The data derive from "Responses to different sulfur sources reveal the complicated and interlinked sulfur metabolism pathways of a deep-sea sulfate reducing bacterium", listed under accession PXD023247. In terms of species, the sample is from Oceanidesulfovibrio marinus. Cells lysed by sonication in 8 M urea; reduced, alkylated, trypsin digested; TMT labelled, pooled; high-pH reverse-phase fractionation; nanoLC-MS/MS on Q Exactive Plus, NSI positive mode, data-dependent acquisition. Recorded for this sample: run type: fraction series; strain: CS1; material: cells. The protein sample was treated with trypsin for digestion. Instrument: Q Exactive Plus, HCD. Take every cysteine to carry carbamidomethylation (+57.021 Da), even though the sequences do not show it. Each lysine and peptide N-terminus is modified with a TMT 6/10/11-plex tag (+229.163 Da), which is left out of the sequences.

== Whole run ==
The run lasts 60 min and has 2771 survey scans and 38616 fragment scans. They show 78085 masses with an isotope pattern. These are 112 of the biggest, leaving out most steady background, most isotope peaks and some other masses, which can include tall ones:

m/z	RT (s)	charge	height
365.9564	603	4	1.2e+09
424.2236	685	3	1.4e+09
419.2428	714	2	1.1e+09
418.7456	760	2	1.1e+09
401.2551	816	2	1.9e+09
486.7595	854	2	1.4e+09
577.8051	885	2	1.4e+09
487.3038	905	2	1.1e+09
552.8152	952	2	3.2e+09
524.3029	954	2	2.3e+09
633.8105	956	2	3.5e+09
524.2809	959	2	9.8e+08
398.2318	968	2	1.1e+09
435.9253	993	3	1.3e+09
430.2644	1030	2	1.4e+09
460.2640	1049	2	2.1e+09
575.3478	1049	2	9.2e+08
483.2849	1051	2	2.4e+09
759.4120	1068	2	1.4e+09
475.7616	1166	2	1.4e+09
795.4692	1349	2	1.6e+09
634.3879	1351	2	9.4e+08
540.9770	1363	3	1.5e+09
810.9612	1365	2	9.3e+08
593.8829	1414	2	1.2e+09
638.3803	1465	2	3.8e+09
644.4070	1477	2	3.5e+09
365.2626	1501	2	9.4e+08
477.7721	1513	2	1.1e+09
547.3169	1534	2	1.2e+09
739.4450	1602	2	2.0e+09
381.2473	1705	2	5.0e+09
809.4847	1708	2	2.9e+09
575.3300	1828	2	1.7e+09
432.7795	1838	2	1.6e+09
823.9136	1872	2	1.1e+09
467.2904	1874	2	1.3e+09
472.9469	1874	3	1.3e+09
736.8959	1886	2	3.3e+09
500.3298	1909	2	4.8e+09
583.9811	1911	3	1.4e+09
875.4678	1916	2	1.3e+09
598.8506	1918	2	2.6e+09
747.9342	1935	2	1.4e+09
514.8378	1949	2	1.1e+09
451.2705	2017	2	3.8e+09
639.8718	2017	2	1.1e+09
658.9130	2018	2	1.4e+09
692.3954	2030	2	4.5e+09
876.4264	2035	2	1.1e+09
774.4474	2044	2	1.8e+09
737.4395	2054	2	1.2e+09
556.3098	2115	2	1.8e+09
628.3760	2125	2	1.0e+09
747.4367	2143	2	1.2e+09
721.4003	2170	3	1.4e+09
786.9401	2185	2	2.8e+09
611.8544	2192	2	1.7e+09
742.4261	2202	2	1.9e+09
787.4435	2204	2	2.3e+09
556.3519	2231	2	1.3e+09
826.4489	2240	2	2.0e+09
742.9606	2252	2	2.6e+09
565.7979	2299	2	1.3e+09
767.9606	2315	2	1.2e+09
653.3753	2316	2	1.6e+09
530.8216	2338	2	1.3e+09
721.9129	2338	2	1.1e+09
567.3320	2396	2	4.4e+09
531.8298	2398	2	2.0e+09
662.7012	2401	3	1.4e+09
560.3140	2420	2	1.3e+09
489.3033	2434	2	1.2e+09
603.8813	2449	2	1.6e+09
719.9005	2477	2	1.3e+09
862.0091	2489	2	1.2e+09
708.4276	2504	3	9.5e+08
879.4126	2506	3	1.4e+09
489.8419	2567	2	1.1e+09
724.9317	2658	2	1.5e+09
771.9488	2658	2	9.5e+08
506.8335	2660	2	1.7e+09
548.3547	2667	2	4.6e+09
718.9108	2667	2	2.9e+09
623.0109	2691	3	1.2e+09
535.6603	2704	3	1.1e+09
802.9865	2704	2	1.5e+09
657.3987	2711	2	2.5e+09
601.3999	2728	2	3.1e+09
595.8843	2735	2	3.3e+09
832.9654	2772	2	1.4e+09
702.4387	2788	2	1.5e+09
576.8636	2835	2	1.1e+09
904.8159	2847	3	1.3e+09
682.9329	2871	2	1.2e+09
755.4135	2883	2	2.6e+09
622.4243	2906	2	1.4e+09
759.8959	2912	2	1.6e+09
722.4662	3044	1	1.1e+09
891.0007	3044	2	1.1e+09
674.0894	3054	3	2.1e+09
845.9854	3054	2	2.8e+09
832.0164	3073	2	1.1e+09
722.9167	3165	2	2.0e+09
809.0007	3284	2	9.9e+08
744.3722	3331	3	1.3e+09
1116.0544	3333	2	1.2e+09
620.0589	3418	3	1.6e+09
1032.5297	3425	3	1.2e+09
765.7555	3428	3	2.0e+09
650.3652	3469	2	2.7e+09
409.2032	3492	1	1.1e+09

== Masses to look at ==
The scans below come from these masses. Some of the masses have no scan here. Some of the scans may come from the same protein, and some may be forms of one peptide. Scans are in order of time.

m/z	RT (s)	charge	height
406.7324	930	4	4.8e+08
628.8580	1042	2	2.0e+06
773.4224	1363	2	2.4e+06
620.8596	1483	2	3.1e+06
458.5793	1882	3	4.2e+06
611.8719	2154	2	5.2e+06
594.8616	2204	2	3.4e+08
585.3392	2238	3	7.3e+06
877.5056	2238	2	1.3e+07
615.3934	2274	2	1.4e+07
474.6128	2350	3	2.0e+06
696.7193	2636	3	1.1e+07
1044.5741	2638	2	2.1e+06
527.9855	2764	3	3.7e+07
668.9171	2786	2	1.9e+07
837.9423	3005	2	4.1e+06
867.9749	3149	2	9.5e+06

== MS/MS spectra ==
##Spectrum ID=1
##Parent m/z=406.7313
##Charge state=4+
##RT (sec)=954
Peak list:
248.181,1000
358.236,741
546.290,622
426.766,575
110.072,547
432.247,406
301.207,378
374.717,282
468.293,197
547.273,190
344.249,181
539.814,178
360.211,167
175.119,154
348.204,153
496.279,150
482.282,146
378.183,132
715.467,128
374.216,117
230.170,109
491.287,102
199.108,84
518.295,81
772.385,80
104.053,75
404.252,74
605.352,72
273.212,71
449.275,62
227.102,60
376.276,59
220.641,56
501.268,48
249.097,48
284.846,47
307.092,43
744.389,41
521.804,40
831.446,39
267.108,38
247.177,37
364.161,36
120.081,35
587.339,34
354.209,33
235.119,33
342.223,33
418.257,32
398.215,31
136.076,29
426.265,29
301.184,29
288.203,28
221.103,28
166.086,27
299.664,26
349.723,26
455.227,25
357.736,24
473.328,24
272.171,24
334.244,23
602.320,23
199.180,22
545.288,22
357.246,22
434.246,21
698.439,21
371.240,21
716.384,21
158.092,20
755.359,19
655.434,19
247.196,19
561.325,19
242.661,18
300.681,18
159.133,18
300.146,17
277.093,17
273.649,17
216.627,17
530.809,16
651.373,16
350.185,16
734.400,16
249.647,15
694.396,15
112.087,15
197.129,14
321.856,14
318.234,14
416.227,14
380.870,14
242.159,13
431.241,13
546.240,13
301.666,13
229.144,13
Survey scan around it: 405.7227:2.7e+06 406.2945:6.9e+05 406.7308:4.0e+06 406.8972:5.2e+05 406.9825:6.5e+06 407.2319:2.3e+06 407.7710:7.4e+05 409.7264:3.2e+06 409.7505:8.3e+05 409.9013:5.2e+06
Ion assignments: nothing assigned
Likeliest peptide: unknown

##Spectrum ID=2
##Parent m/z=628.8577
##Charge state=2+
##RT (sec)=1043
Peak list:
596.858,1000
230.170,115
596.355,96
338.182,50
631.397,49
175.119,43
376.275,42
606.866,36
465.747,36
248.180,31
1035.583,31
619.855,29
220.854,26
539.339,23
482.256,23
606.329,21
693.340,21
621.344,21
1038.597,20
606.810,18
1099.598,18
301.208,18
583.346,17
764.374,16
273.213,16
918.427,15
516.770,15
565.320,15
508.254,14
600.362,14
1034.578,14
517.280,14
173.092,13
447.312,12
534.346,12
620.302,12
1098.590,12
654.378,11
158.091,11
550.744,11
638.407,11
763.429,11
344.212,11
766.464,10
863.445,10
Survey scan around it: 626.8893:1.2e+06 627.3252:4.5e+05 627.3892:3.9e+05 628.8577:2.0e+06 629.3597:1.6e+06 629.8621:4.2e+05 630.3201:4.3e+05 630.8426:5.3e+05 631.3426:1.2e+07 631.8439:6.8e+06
Ion assignments: 376.275 (y1), 539.339 (y2), 638.407 (y3), 766.464 (y5), 344.212 (b2), 654.378 (b6-CH4SO), 596.858 (parent-CH4SO++), 619.855 (parent-H2O++), 230.170 (intact tag)
Likeliest peptide: GGM[Oxidation]GAVYK [0.90]
Protein: DUF1566 domain-containing protein (E8L03_15040, A0ABX6NIY8)

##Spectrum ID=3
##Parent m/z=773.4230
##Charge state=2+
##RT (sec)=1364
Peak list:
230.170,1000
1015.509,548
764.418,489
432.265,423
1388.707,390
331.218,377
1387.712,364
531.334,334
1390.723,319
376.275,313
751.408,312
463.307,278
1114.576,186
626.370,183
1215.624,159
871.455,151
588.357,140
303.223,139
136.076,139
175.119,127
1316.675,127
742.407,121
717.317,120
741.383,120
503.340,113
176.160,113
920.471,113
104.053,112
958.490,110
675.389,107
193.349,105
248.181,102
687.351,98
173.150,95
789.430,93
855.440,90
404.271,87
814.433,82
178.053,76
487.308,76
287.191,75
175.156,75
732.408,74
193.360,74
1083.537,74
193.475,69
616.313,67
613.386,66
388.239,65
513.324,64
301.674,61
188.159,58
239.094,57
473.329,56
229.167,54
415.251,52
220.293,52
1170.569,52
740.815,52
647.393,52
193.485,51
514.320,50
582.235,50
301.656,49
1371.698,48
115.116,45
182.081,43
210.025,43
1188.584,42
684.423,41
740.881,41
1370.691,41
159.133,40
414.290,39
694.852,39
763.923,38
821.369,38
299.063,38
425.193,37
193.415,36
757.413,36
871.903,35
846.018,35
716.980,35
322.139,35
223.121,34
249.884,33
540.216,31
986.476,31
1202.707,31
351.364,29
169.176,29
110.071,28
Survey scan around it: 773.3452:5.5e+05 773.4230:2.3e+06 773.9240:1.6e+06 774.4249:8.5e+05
Ion assignments: 376.275 (y1), 463.307 (y2), 626.370 (y3), 757.413 (y4), 814.433 (y5), 871.455 (y6), 958.490 (y7), 1015.509 (y8), 1114.576 (y9), 1215.624 (y10), 331.218 (b1), 432.265 (b2), 531.334 (b3), 588.357 (b4), 675.389 (b5), 732.408 (b6), 789.430 (b7), 920.471 (b8), 1083.537 (b9), 1170.569 (b10), 513.324 (b3-H2O), 303.223 (a1), 404.271 (a2), 503.340 (a3), 647.393 (a5), 764.418 (parent-H2O++), 104.053 (Imm-M), 136.076 (Imm-Y), 230.170 (intact tag)
Likeliest peptide: TTVGSGGMYSK [0.99]
Protein: Glutamate 5-kinase (proB, A0A6P1ZGX7)

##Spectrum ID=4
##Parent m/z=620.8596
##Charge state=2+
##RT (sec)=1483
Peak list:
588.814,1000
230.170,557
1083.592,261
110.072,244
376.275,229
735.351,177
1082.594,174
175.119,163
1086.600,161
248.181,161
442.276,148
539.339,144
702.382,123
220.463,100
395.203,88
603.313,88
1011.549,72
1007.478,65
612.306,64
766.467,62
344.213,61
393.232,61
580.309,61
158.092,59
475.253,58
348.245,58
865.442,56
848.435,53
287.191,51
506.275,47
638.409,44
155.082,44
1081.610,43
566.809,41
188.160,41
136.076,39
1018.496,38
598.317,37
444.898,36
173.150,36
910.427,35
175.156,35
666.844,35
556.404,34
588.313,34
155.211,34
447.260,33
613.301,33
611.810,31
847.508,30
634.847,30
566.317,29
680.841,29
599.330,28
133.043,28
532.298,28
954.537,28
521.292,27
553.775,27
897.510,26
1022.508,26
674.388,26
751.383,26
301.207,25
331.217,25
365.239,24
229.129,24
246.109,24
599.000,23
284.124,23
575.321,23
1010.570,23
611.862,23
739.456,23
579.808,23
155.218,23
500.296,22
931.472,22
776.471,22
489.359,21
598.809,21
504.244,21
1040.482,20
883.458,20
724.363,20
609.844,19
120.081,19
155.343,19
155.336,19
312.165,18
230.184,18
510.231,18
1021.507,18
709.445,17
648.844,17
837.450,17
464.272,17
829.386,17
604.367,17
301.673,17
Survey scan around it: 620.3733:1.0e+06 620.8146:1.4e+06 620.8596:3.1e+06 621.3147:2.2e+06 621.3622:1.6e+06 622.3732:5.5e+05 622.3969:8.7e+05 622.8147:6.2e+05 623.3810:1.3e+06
Compared with scan 2, the neutral mass is about 16.00 Da lighter. Recurring here: scan 2's b2, y1, y2, y3 and y5.
Ion assignments: 376.275 (y1), 539.339 (y2), 638.409 (y3), 709.445 (y4), 766.467 (y5), 897.510 (y6), 954.537 (y7), 287.191 (b1), 344.213 (b2), 475.253 (b3), 603.313 (b5), 702.382 (b6), 865.442 (b7), 447.260 (a3), 575.321 (a5), 674.388 (a6), 837.450 (a7), 136.076 (Imm-Y), 230.170 (intact tag)
Likeliest peptide: GGMGAVYK [0.99]
Protein: DUF1566 domain-containing protein (E8L03_15040, A0ABX6NIY8)
Apparently also in the isolation window: YAGTEIK/2 at m/z 620.37, with 464.272 (b2), 489.359 (y2), 521.292 (b3), 751.383 (b5), 776.471 (y5), 847.508 (y6)

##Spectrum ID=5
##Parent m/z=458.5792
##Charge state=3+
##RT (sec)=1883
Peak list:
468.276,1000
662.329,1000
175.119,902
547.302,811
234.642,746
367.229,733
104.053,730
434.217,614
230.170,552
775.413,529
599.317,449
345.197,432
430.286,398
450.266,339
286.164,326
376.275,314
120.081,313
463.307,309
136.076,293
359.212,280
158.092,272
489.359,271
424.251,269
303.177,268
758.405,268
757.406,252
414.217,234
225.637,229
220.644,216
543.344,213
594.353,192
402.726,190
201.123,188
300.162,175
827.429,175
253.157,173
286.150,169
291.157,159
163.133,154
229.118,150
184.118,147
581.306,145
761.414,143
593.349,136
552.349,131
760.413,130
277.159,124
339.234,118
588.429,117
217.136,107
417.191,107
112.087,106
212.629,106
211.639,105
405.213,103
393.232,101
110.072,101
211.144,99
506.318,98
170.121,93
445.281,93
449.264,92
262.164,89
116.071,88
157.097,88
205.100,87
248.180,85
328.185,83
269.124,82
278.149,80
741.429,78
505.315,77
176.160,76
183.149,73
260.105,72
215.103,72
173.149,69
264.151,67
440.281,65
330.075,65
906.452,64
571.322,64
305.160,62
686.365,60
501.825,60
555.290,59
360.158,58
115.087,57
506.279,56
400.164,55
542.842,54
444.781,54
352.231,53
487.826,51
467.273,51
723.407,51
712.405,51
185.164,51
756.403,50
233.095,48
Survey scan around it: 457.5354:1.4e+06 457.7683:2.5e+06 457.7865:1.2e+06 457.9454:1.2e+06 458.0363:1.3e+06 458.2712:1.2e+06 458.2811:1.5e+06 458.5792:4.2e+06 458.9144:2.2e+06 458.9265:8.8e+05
Ion assignments: 175.119 (y1), 303.177 (y2), 434.217 (y3), 547.302 (y4), 662.329 (y5), 775.413 (y6), 906.452 (y7), 367.229 (b1), 184.118 (b1++), 468.276 (b2), 234.642 (b2++), 599.317 (b3), 300.162 (b3++), 712.405 (b4), 827.429 (b5), 414.217 (b5++), 158.092 (y1-NH3), 286.150 (y2-NH3), 417.191 (y3-NH3), 757.406 (y6-H2O), 450.266 (b2-H2O), 225.637 (b2-H2O++), 581.306 (b3-H2O), 291.157 (b3-H2O++), 405.213 (b5-H2O++), 339.234 (a1), 440.281 (a2), 571.322 (a3), 201.123 (int. LD-CO), 205.100 (int. TM-CO), 229.118 (int. LD), 233.095 (int. TM), 260.105 (int. MQ), 360.158 (int. MLD), 104.053 (Imm-M), 110.072 (Imm-H), 112.087 (Imm-R-NH3), 230.170 (intact tag)
Likeliest peptide: HTMLDLMQR [0.99]
Protein: Multifunctional fusion protein (bioA, A0ABX6NDY8)

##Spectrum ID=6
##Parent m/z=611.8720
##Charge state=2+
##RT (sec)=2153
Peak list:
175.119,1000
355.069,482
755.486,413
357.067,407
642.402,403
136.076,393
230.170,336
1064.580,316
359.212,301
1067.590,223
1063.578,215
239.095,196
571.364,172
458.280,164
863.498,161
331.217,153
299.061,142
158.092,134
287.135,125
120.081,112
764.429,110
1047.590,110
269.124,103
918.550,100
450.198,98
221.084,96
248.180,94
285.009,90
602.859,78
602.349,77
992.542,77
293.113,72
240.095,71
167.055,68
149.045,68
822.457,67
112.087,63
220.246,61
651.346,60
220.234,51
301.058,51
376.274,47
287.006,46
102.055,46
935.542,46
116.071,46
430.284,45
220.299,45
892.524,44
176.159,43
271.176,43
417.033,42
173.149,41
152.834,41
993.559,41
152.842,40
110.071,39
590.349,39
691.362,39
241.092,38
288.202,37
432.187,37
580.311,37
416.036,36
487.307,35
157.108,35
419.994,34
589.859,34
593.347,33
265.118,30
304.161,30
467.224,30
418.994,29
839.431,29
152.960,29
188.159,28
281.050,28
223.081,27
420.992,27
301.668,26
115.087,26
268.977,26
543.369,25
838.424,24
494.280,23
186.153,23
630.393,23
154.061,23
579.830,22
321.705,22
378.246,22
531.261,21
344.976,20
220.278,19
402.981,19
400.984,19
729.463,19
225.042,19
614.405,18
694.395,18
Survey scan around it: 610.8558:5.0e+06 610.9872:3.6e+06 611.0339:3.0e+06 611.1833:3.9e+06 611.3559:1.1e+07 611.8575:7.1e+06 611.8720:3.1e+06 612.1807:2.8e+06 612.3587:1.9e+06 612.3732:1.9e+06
Ion assignments: 175.119 (y1), 288.202 (y2), 630.393 (y6), 729.463 (y7), 892.524 (y8), 331.217 (b1), 494.280 (b2), 593.347 (b3), 694.395 (b4), 822.457 (b6), 935.542 (b7), 157.108 (y1-H2O), 158.092 (y1-NH3), 271.176 (y2-NH3), 602.859 (parent-H2O++), 112.087 (Imm-R-NH3), 136.076 (Imm-Y), 230.170 (intact tag)
Likeliest peptide: TYVTAGLLR [0.99]
Protein: Multifunctional fusion protein (bioA, A0ABX6NDY8)

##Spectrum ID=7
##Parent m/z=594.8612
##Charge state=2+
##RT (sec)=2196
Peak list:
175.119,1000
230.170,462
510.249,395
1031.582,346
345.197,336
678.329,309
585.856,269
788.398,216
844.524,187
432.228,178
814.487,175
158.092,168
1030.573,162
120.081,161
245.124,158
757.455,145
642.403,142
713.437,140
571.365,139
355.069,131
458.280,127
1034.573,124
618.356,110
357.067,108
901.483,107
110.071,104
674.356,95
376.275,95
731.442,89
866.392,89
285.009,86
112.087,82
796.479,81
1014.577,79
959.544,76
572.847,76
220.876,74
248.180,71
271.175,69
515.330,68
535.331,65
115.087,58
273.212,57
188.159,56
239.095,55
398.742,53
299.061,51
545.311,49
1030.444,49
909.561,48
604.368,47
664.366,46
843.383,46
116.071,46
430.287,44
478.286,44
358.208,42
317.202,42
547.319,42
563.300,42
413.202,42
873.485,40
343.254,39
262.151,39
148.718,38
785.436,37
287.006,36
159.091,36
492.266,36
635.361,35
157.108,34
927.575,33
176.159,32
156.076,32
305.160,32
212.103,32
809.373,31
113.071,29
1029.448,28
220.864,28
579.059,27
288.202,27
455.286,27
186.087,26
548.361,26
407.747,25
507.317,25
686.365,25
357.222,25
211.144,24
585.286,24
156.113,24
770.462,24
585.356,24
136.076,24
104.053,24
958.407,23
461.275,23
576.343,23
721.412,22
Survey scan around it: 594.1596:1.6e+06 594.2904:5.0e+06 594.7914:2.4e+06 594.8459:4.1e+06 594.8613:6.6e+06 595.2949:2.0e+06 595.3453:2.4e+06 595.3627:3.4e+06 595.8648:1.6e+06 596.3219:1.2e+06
Ion assignments: 175.119 (y1), 262.151 (y2), 547.319 (y5), 618.356 (y6), 731.442 (y7), 844.524 (y8), 345.197 (b1), 458.280 (b2), 571.365 (b3), 642.403 (b4), 713.437 (b5), 814.487 (b6), 927.575 (b7), 157.108 (y1-H2O), 158.092 (y1-NH3), 245.124 (y2-NH3), 357.222 (y3-H2O), 358.208 (y3-NH3), 796.479 (b6-H2O), 909.561 (b7-H2O), 317.202 (a1), 430.287 (a2), 585.856 (parent-H2O++), 112.087 (Imm-R-NH3), 230.170 (intact tag)
Likeliest peptide: DLLAATISR [0.99]
Protein: CBS domain-containing protein (DQK91_06925, A0A6P1ZLU2)
Apparently also in the isolation window: DFADMGFR/2 at m/z 594.29, with 492.266 (b2), 510.249 (y4), 563.300 (b3), 678.329 (b4), 809.373 (b5), 843.383 (y7), 866.392 (b6)

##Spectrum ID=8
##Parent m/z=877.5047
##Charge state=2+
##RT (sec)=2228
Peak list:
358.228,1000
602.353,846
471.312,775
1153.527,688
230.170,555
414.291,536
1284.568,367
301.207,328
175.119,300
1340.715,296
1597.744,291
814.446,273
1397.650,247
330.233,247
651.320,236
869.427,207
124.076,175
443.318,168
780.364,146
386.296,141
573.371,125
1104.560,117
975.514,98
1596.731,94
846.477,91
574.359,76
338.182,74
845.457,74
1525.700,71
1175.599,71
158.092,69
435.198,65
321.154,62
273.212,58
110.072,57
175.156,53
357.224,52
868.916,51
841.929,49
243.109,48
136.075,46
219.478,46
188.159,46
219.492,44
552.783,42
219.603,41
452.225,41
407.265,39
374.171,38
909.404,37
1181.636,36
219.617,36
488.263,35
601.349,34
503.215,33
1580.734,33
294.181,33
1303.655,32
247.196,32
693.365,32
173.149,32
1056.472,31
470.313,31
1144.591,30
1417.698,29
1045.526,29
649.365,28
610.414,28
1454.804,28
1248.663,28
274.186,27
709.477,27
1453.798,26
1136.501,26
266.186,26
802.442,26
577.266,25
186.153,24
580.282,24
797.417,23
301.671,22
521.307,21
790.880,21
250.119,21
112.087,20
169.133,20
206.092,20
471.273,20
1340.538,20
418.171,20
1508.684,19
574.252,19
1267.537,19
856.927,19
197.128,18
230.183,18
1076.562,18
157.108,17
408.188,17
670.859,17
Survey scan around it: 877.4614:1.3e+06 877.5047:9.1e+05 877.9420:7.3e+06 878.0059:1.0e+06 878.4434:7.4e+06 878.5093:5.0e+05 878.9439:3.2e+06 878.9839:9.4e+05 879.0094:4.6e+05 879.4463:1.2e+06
Ion assignments: 175.119 (y1), 274.186 (y2), 573.371 (y5), 802.442 (y7), 1045.526 (y9), 1144.591 (y10), 1340.715 (y12), 670.859 (y12++), 1453.798 (y13), 301.207 (b1), 414.291 (b2), 610.414 (b4), 709.477 (b5), 1181.636 (b9), 157.108 (y1-H2O), 158.092 (y1-NH3), 273.212 (a1), 386.296 (a2), 112.087 (Imm-R-NH3), 230.170 (intact tag), 1454.804 (y13 13C)
Likeliest peptide: AIPVVNENDTVVVR [0.99]
Protein: Glutamate 5-kinase (proB, A0A6P1ZGX7)

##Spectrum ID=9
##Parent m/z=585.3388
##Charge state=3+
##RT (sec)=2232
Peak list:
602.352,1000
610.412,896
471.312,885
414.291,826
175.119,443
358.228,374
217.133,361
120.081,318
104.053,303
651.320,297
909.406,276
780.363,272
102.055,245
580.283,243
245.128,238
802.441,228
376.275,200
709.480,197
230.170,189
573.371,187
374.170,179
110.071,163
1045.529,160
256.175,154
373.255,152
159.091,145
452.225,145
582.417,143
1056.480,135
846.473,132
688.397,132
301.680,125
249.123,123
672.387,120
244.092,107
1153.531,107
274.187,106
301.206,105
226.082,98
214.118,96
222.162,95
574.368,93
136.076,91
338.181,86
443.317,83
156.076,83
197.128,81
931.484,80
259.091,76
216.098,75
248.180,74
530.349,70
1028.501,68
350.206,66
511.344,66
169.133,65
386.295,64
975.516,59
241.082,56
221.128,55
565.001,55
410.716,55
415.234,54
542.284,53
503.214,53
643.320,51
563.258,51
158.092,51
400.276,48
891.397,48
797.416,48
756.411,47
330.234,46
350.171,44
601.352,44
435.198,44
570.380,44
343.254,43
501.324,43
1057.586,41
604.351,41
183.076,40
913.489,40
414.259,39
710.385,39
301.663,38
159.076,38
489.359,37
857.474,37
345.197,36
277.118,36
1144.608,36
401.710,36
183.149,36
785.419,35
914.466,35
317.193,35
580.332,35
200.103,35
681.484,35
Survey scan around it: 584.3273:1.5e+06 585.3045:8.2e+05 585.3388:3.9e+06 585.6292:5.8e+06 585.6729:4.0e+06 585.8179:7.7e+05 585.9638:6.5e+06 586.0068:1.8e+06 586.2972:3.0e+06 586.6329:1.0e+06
Same neutral mass as scan 8, in a different charge state and at about the same time. Recurring here: that scan's b2, b4, b5, y1, y2, y5, y7 and y9.
Ion assignments: 175.119 (y1), 274.187 (y2), 373.255 (y3), 573.371 (y5), 688.397 (y6), 802.441 (y7), 931.484 (y8), 1045.529 (y9), 301.206 (b1), 414.291 (b2), 511.344 (b3), 610.412 (b4), 709.480 (b5), 158.092 (y1-NH3), 256.175 (y2-H2O), 785.419 (y7-NH3), 1028.501 (y9-NH3), 386.295 (a2), 582.417 (a4), 681.484 (a5), 102.055 (Imm-E), 230.170 (intact tag)
Likeliest peptide: AIPVVNENDTVVVR [0.99]
Protein: Glutamate 5-kinase (proB, A0A6P1ZGX7)

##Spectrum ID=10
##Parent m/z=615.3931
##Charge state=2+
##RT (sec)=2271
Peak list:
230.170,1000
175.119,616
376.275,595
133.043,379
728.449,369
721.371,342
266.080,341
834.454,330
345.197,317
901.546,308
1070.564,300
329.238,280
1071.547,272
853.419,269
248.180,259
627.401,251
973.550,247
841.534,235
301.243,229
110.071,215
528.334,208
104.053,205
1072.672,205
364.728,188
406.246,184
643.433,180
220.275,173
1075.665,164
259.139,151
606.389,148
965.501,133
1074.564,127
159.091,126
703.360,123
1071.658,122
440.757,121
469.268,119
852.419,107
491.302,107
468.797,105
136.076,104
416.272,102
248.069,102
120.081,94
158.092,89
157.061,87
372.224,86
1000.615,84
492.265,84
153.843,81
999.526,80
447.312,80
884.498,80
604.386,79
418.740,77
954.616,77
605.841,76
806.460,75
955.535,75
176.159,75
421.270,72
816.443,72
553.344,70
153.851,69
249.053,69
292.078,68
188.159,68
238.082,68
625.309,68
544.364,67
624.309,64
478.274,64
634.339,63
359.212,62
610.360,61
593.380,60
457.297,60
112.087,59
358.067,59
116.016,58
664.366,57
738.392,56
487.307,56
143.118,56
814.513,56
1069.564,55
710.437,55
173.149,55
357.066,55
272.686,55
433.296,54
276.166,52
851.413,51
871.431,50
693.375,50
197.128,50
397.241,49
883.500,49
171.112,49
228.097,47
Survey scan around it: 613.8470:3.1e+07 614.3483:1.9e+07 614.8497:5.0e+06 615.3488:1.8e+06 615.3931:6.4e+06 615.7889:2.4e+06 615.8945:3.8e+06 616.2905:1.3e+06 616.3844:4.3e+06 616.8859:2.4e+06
Ion assignments: 175.119 (y1), 276.166 (y2), 814.513 (y7), 901.546 (y8), 329.238 (b1), 416.272 (b2), 487.307 (b3), 728.449 (b5), 841.534 (b6), 954.616 (b7), 158.092 (y1-NH3), 259.139 (y2-NH3), 372.224 (y3-NH3), 710.437 (b5-H2O), 301.243 (a1), 606.389 (parent-H2O++), 112.087 (Imm-R-NH3), 230.170 (intact tag)
Likeliest peptide: VSAQILLTR [0.99]
Protein: Glutamate 5-kinase (proB, A0A6P1ZGX7)

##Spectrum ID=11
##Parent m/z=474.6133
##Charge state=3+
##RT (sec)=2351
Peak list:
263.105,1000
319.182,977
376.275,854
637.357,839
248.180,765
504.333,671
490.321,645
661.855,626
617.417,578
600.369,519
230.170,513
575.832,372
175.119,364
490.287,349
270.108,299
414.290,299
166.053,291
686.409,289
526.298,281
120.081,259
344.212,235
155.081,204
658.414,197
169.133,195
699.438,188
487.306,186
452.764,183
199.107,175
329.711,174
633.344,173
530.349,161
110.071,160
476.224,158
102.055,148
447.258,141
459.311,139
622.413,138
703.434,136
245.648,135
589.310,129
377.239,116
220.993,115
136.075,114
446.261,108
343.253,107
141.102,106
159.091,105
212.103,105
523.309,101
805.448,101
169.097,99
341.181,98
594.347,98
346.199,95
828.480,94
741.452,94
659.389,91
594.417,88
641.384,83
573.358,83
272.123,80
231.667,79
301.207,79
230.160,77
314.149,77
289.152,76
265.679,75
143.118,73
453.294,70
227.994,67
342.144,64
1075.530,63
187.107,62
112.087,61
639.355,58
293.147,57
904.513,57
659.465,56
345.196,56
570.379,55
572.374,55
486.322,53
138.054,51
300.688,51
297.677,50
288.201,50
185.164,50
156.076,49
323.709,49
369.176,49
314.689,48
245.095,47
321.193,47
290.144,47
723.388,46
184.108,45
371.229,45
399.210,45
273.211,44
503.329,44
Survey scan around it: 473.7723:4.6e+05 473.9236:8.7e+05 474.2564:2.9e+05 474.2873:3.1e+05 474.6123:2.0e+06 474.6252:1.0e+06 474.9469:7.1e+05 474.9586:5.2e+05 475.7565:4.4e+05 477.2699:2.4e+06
Ion assignments: 376.275 (y1), 523.309 (y2), 594.347 (y3), 297.677 (y3++), 723.388 (y4), 301.207 (b1), 414.290 (b2), 600.369 (b3), 699.438 (b4), 828.480 (b5), 459.311 (y2-CH4SO), 530.349 (y3-CH4SO), 265.679 (y3-CH4SO++), 659.389 (y4-CH4SO), 273.211 (a1), 572.374 (a3), 102.055 (Imm-E), 159.091 (Imm-W), 230.170 (intact tag)
Likeliest peptide: ALWVEAM[Oxidation]K [0.90]
Protein: C4-dicarboxylate ABC transporter (DQK91_02275, A0A6P1ZQB6)

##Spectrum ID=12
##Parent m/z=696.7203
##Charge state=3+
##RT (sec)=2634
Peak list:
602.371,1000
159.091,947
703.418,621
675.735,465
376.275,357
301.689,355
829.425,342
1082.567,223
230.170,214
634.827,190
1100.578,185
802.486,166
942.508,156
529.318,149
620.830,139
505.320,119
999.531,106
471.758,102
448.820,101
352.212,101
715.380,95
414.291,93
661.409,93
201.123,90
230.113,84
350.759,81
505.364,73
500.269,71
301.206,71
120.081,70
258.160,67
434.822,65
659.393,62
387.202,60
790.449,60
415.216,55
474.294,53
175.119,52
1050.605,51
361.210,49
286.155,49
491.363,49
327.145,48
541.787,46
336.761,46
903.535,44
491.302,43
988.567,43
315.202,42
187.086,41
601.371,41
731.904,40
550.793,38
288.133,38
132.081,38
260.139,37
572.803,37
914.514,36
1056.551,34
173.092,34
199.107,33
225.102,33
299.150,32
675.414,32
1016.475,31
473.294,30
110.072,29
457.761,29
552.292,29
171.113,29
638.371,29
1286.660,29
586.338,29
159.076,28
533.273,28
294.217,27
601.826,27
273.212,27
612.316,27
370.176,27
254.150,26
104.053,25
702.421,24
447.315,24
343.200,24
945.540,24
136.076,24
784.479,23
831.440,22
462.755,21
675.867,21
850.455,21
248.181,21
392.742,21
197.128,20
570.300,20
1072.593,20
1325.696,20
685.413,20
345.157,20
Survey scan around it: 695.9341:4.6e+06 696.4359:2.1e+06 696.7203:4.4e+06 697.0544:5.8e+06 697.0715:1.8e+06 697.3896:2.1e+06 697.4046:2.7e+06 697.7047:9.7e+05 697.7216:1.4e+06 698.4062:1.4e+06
Ion assignments: 376.275 (y1), 505.320 (y2), 602.371 (y3), 301.689 (y3++), 703.418 (y4), 352.212 (y4++), 802.486 (y5), 988.567 (y6), 301.206 (b1), 414.291 (b2), 529.318 (b3), 586.338 (b4), 715.380 (b5), 829.425 (b6), 942.508 (b7), 999.531 (b8), 1100.578 (b9), 1286.660 (b10), 685.413 (y4-H2O), 784.479 (y5-H2O), 392.742 (y5-H2O++), 1072.593 (y7-NH3), 1082.567 (b9-H2O), 273.212 (a1), 914.514 (a7), 159.076 (int. GT), 171.113 (int. IG), 199.107 (int. TP), 201.123 (int. VT), 258.160 (int. WV-CO), 260.139 (int. TW-CO), 286.155 (int. WV), 288.133 (int. TW), 327.145 (int. GTW-H2O), 345.157 (int. GTW), 387.202 (int. TWV), 159.091 (Imm-W), 230.170 (intact tag)
Likeliest peptide: AIN[Deamidated]GENIGTWVTPEK [0.99]
Protein: Glutamate 5-kinase (proB, A0A6P1ZGX7)

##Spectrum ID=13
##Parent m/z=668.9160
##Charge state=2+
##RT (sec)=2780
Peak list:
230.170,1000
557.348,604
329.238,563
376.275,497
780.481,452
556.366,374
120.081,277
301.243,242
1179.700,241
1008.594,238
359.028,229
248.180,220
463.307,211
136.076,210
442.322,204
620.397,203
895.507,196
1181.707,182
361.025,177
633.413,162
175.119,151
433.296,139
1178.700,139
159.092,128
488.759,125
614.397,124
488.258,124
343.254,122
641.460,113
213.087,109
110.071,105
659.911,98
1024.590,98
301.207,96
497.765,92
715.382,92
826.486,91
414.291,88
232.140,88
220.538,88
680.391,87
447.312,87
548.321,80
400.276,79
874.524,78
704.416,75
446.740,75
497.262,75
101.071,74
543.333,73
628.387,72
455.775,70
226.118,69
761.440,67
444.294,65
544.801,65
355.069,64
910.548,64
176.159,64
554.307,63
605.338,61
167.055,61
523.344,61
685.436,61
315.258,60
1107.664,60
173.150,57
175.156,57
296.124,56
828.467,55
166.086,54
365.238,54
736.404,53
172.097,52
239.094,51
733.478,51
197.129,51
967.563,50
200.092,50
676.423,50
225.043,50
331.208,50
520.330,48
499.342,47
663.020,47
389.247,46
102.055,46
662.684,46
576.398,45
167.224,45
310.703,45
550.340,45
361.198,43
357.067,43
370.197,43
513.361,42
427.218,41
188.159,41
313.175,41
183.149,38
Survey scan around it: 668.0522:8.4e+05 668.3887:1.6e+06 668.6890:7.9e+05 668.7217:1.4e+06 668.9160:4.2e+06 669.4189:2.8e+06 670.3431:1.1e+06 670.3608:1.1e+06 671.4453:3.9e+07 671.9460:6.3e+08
Ion assignments: 376.275 (y1), 463.307 (y2), 633.413 (y4), 780.481 (y5), 895.507 (y6), 1008.594 (y7), 329.238 (b1), 442.322 (b2), 557.348 (b3), 704.416 (b4), 761.440 (b5), 874.524 (b6), 301.243 (a1), 676.423 (a4), 659.911 (parent-H2O++), 120.081 (Imm-F), 230.170 (intact tag)
Likeliest peptide: VIDFGLSK [0.99]
Protein: DUF1566 domain-containing protein (E8L03_15040, A0ABX6NIY8)

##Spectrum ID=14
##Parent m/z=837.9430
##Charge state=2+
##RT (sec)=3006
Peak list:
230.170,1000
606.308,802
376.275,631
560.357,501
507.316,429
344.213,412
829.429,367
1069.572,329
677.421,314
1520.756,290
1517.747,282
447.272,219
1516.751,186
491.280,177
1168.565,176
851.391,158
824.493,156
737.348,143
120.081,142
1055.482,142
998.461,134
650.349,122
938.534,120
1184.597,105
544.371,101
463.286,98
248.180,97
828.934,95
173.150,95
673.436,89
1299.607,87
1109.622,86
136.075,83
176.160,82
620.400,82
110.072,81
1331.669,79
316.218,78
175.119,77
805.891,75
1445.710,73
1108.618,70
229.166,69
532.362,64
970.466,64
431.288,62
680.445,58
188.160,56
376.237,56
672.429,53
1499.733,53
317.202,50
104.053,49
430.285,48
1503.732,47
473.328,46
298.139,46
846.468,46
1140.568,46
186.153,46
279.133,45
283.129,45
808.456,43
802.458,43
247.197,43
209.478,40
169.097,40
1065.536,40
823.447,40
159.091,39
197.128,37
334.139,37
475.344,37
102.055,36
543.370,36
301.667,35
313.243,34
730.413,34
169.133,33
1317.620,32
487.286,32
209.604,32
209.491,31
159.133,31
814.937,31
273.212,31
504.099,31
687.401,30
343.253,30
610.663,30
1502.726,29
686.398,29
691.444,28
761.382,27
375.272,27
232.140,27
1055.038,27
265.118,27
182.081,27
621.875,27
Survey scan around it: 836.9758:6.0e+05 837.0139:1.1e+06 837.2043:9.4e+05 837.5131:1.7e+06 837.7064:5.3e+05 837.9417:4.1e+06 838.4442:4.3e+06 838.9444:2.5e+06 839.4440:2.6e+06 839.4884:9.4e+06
Ion assignments: 376.275 (y1), 507.316 (y2), 620.400 (y3), 677.421 (y4), 824.493 (y5), 938.534 (y6), 1069.572 (y7), 1184.597 (y8), 1331.669 (y9), 344.213 (b1), 491.280 (b2), 606.308 (b3), 737.348 (b4), 851.391 (b5), 998.461 (b6), 1055.482 (b7), 1168.565 (b8), 1299.607 (b9), 316.218 (a1), 463.286 (a2), 970.466 (a6), 1140.568 (a8), 828.934 (parent-H2O++), 829.429 (parent-NH3++), 104.053 (Imm-M), 120.081 (Imm-F), 230.170 (intact tag)
Likeliest peptide: NFDMNFGIMK [0.99]
Protein: Uncharacterized protein (E8L03_00555, A0ABX6NCG7)

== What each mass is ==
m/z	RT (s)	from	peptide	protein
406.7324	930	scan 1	no label	-
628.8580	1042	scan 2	GGM[Oxidation]GAVYK	DUF1566 domain-containing protein (A0ABX6NIY8)
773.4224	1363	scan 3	TTVGSGGMYSK	proB
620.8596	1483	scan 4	GGMGAVYK	DUF1566 domain-containing protein (A0ABX6NIY8)
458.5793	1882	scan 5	HTMLDLMQR	bioA
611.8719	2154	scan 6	TYVTAGLLR	bioA
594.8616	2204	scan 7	DLLAATISR	CBS domain-containing protein (A0A6P1ZLU2)
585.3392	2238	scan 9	AIPVVNENDTVVVR	proB
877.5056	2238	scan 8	AIPVVNENDTVVVR	proB
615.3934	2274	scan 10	VSAQILLTR	proB
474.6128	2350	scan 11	ALWVEAM[Oxidation]K	C4-dicarboxylate ABC transporter (A0A6P1ZQB6)
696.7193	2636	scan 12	AIN[Deamidated]GENIGTWVTPEK	proB
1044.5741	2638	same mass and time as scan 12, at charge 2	AIN[Deamidated]GENIGTWVTPEK	proB
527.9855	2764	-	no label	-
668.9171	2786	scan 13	VIDFGLSK	DUF1566 domain-containing protein (A0ABX6NIY8)
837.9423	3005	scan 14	NFDMNFGIMK	Uncharacterized protein (A0ABX6NCG7)
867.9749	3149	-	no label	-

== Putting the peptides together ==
- Scans 2, 4 and 13: 2 peptides of DUF1566 domain-containing protein (E8L03_15040, A0ABX6NIY8). These scans cover residues 15-22 and 157-164 of its 477 residues.
- Scans 3, 8, 9, 10 and 12: 4 peptides of Glutamate 5-kinase (proB, A0A6P1ZGX7). These scans cover residues 112-120, 144-157, 222-232 and 260-274 of its 395 residues.
- Scans 5 and 6: 2 peptides of Multifunctional fusion protein (bioA, A0ABX6NDY8). These scans cover residues 17-25 and 131-139 of its 666 residues.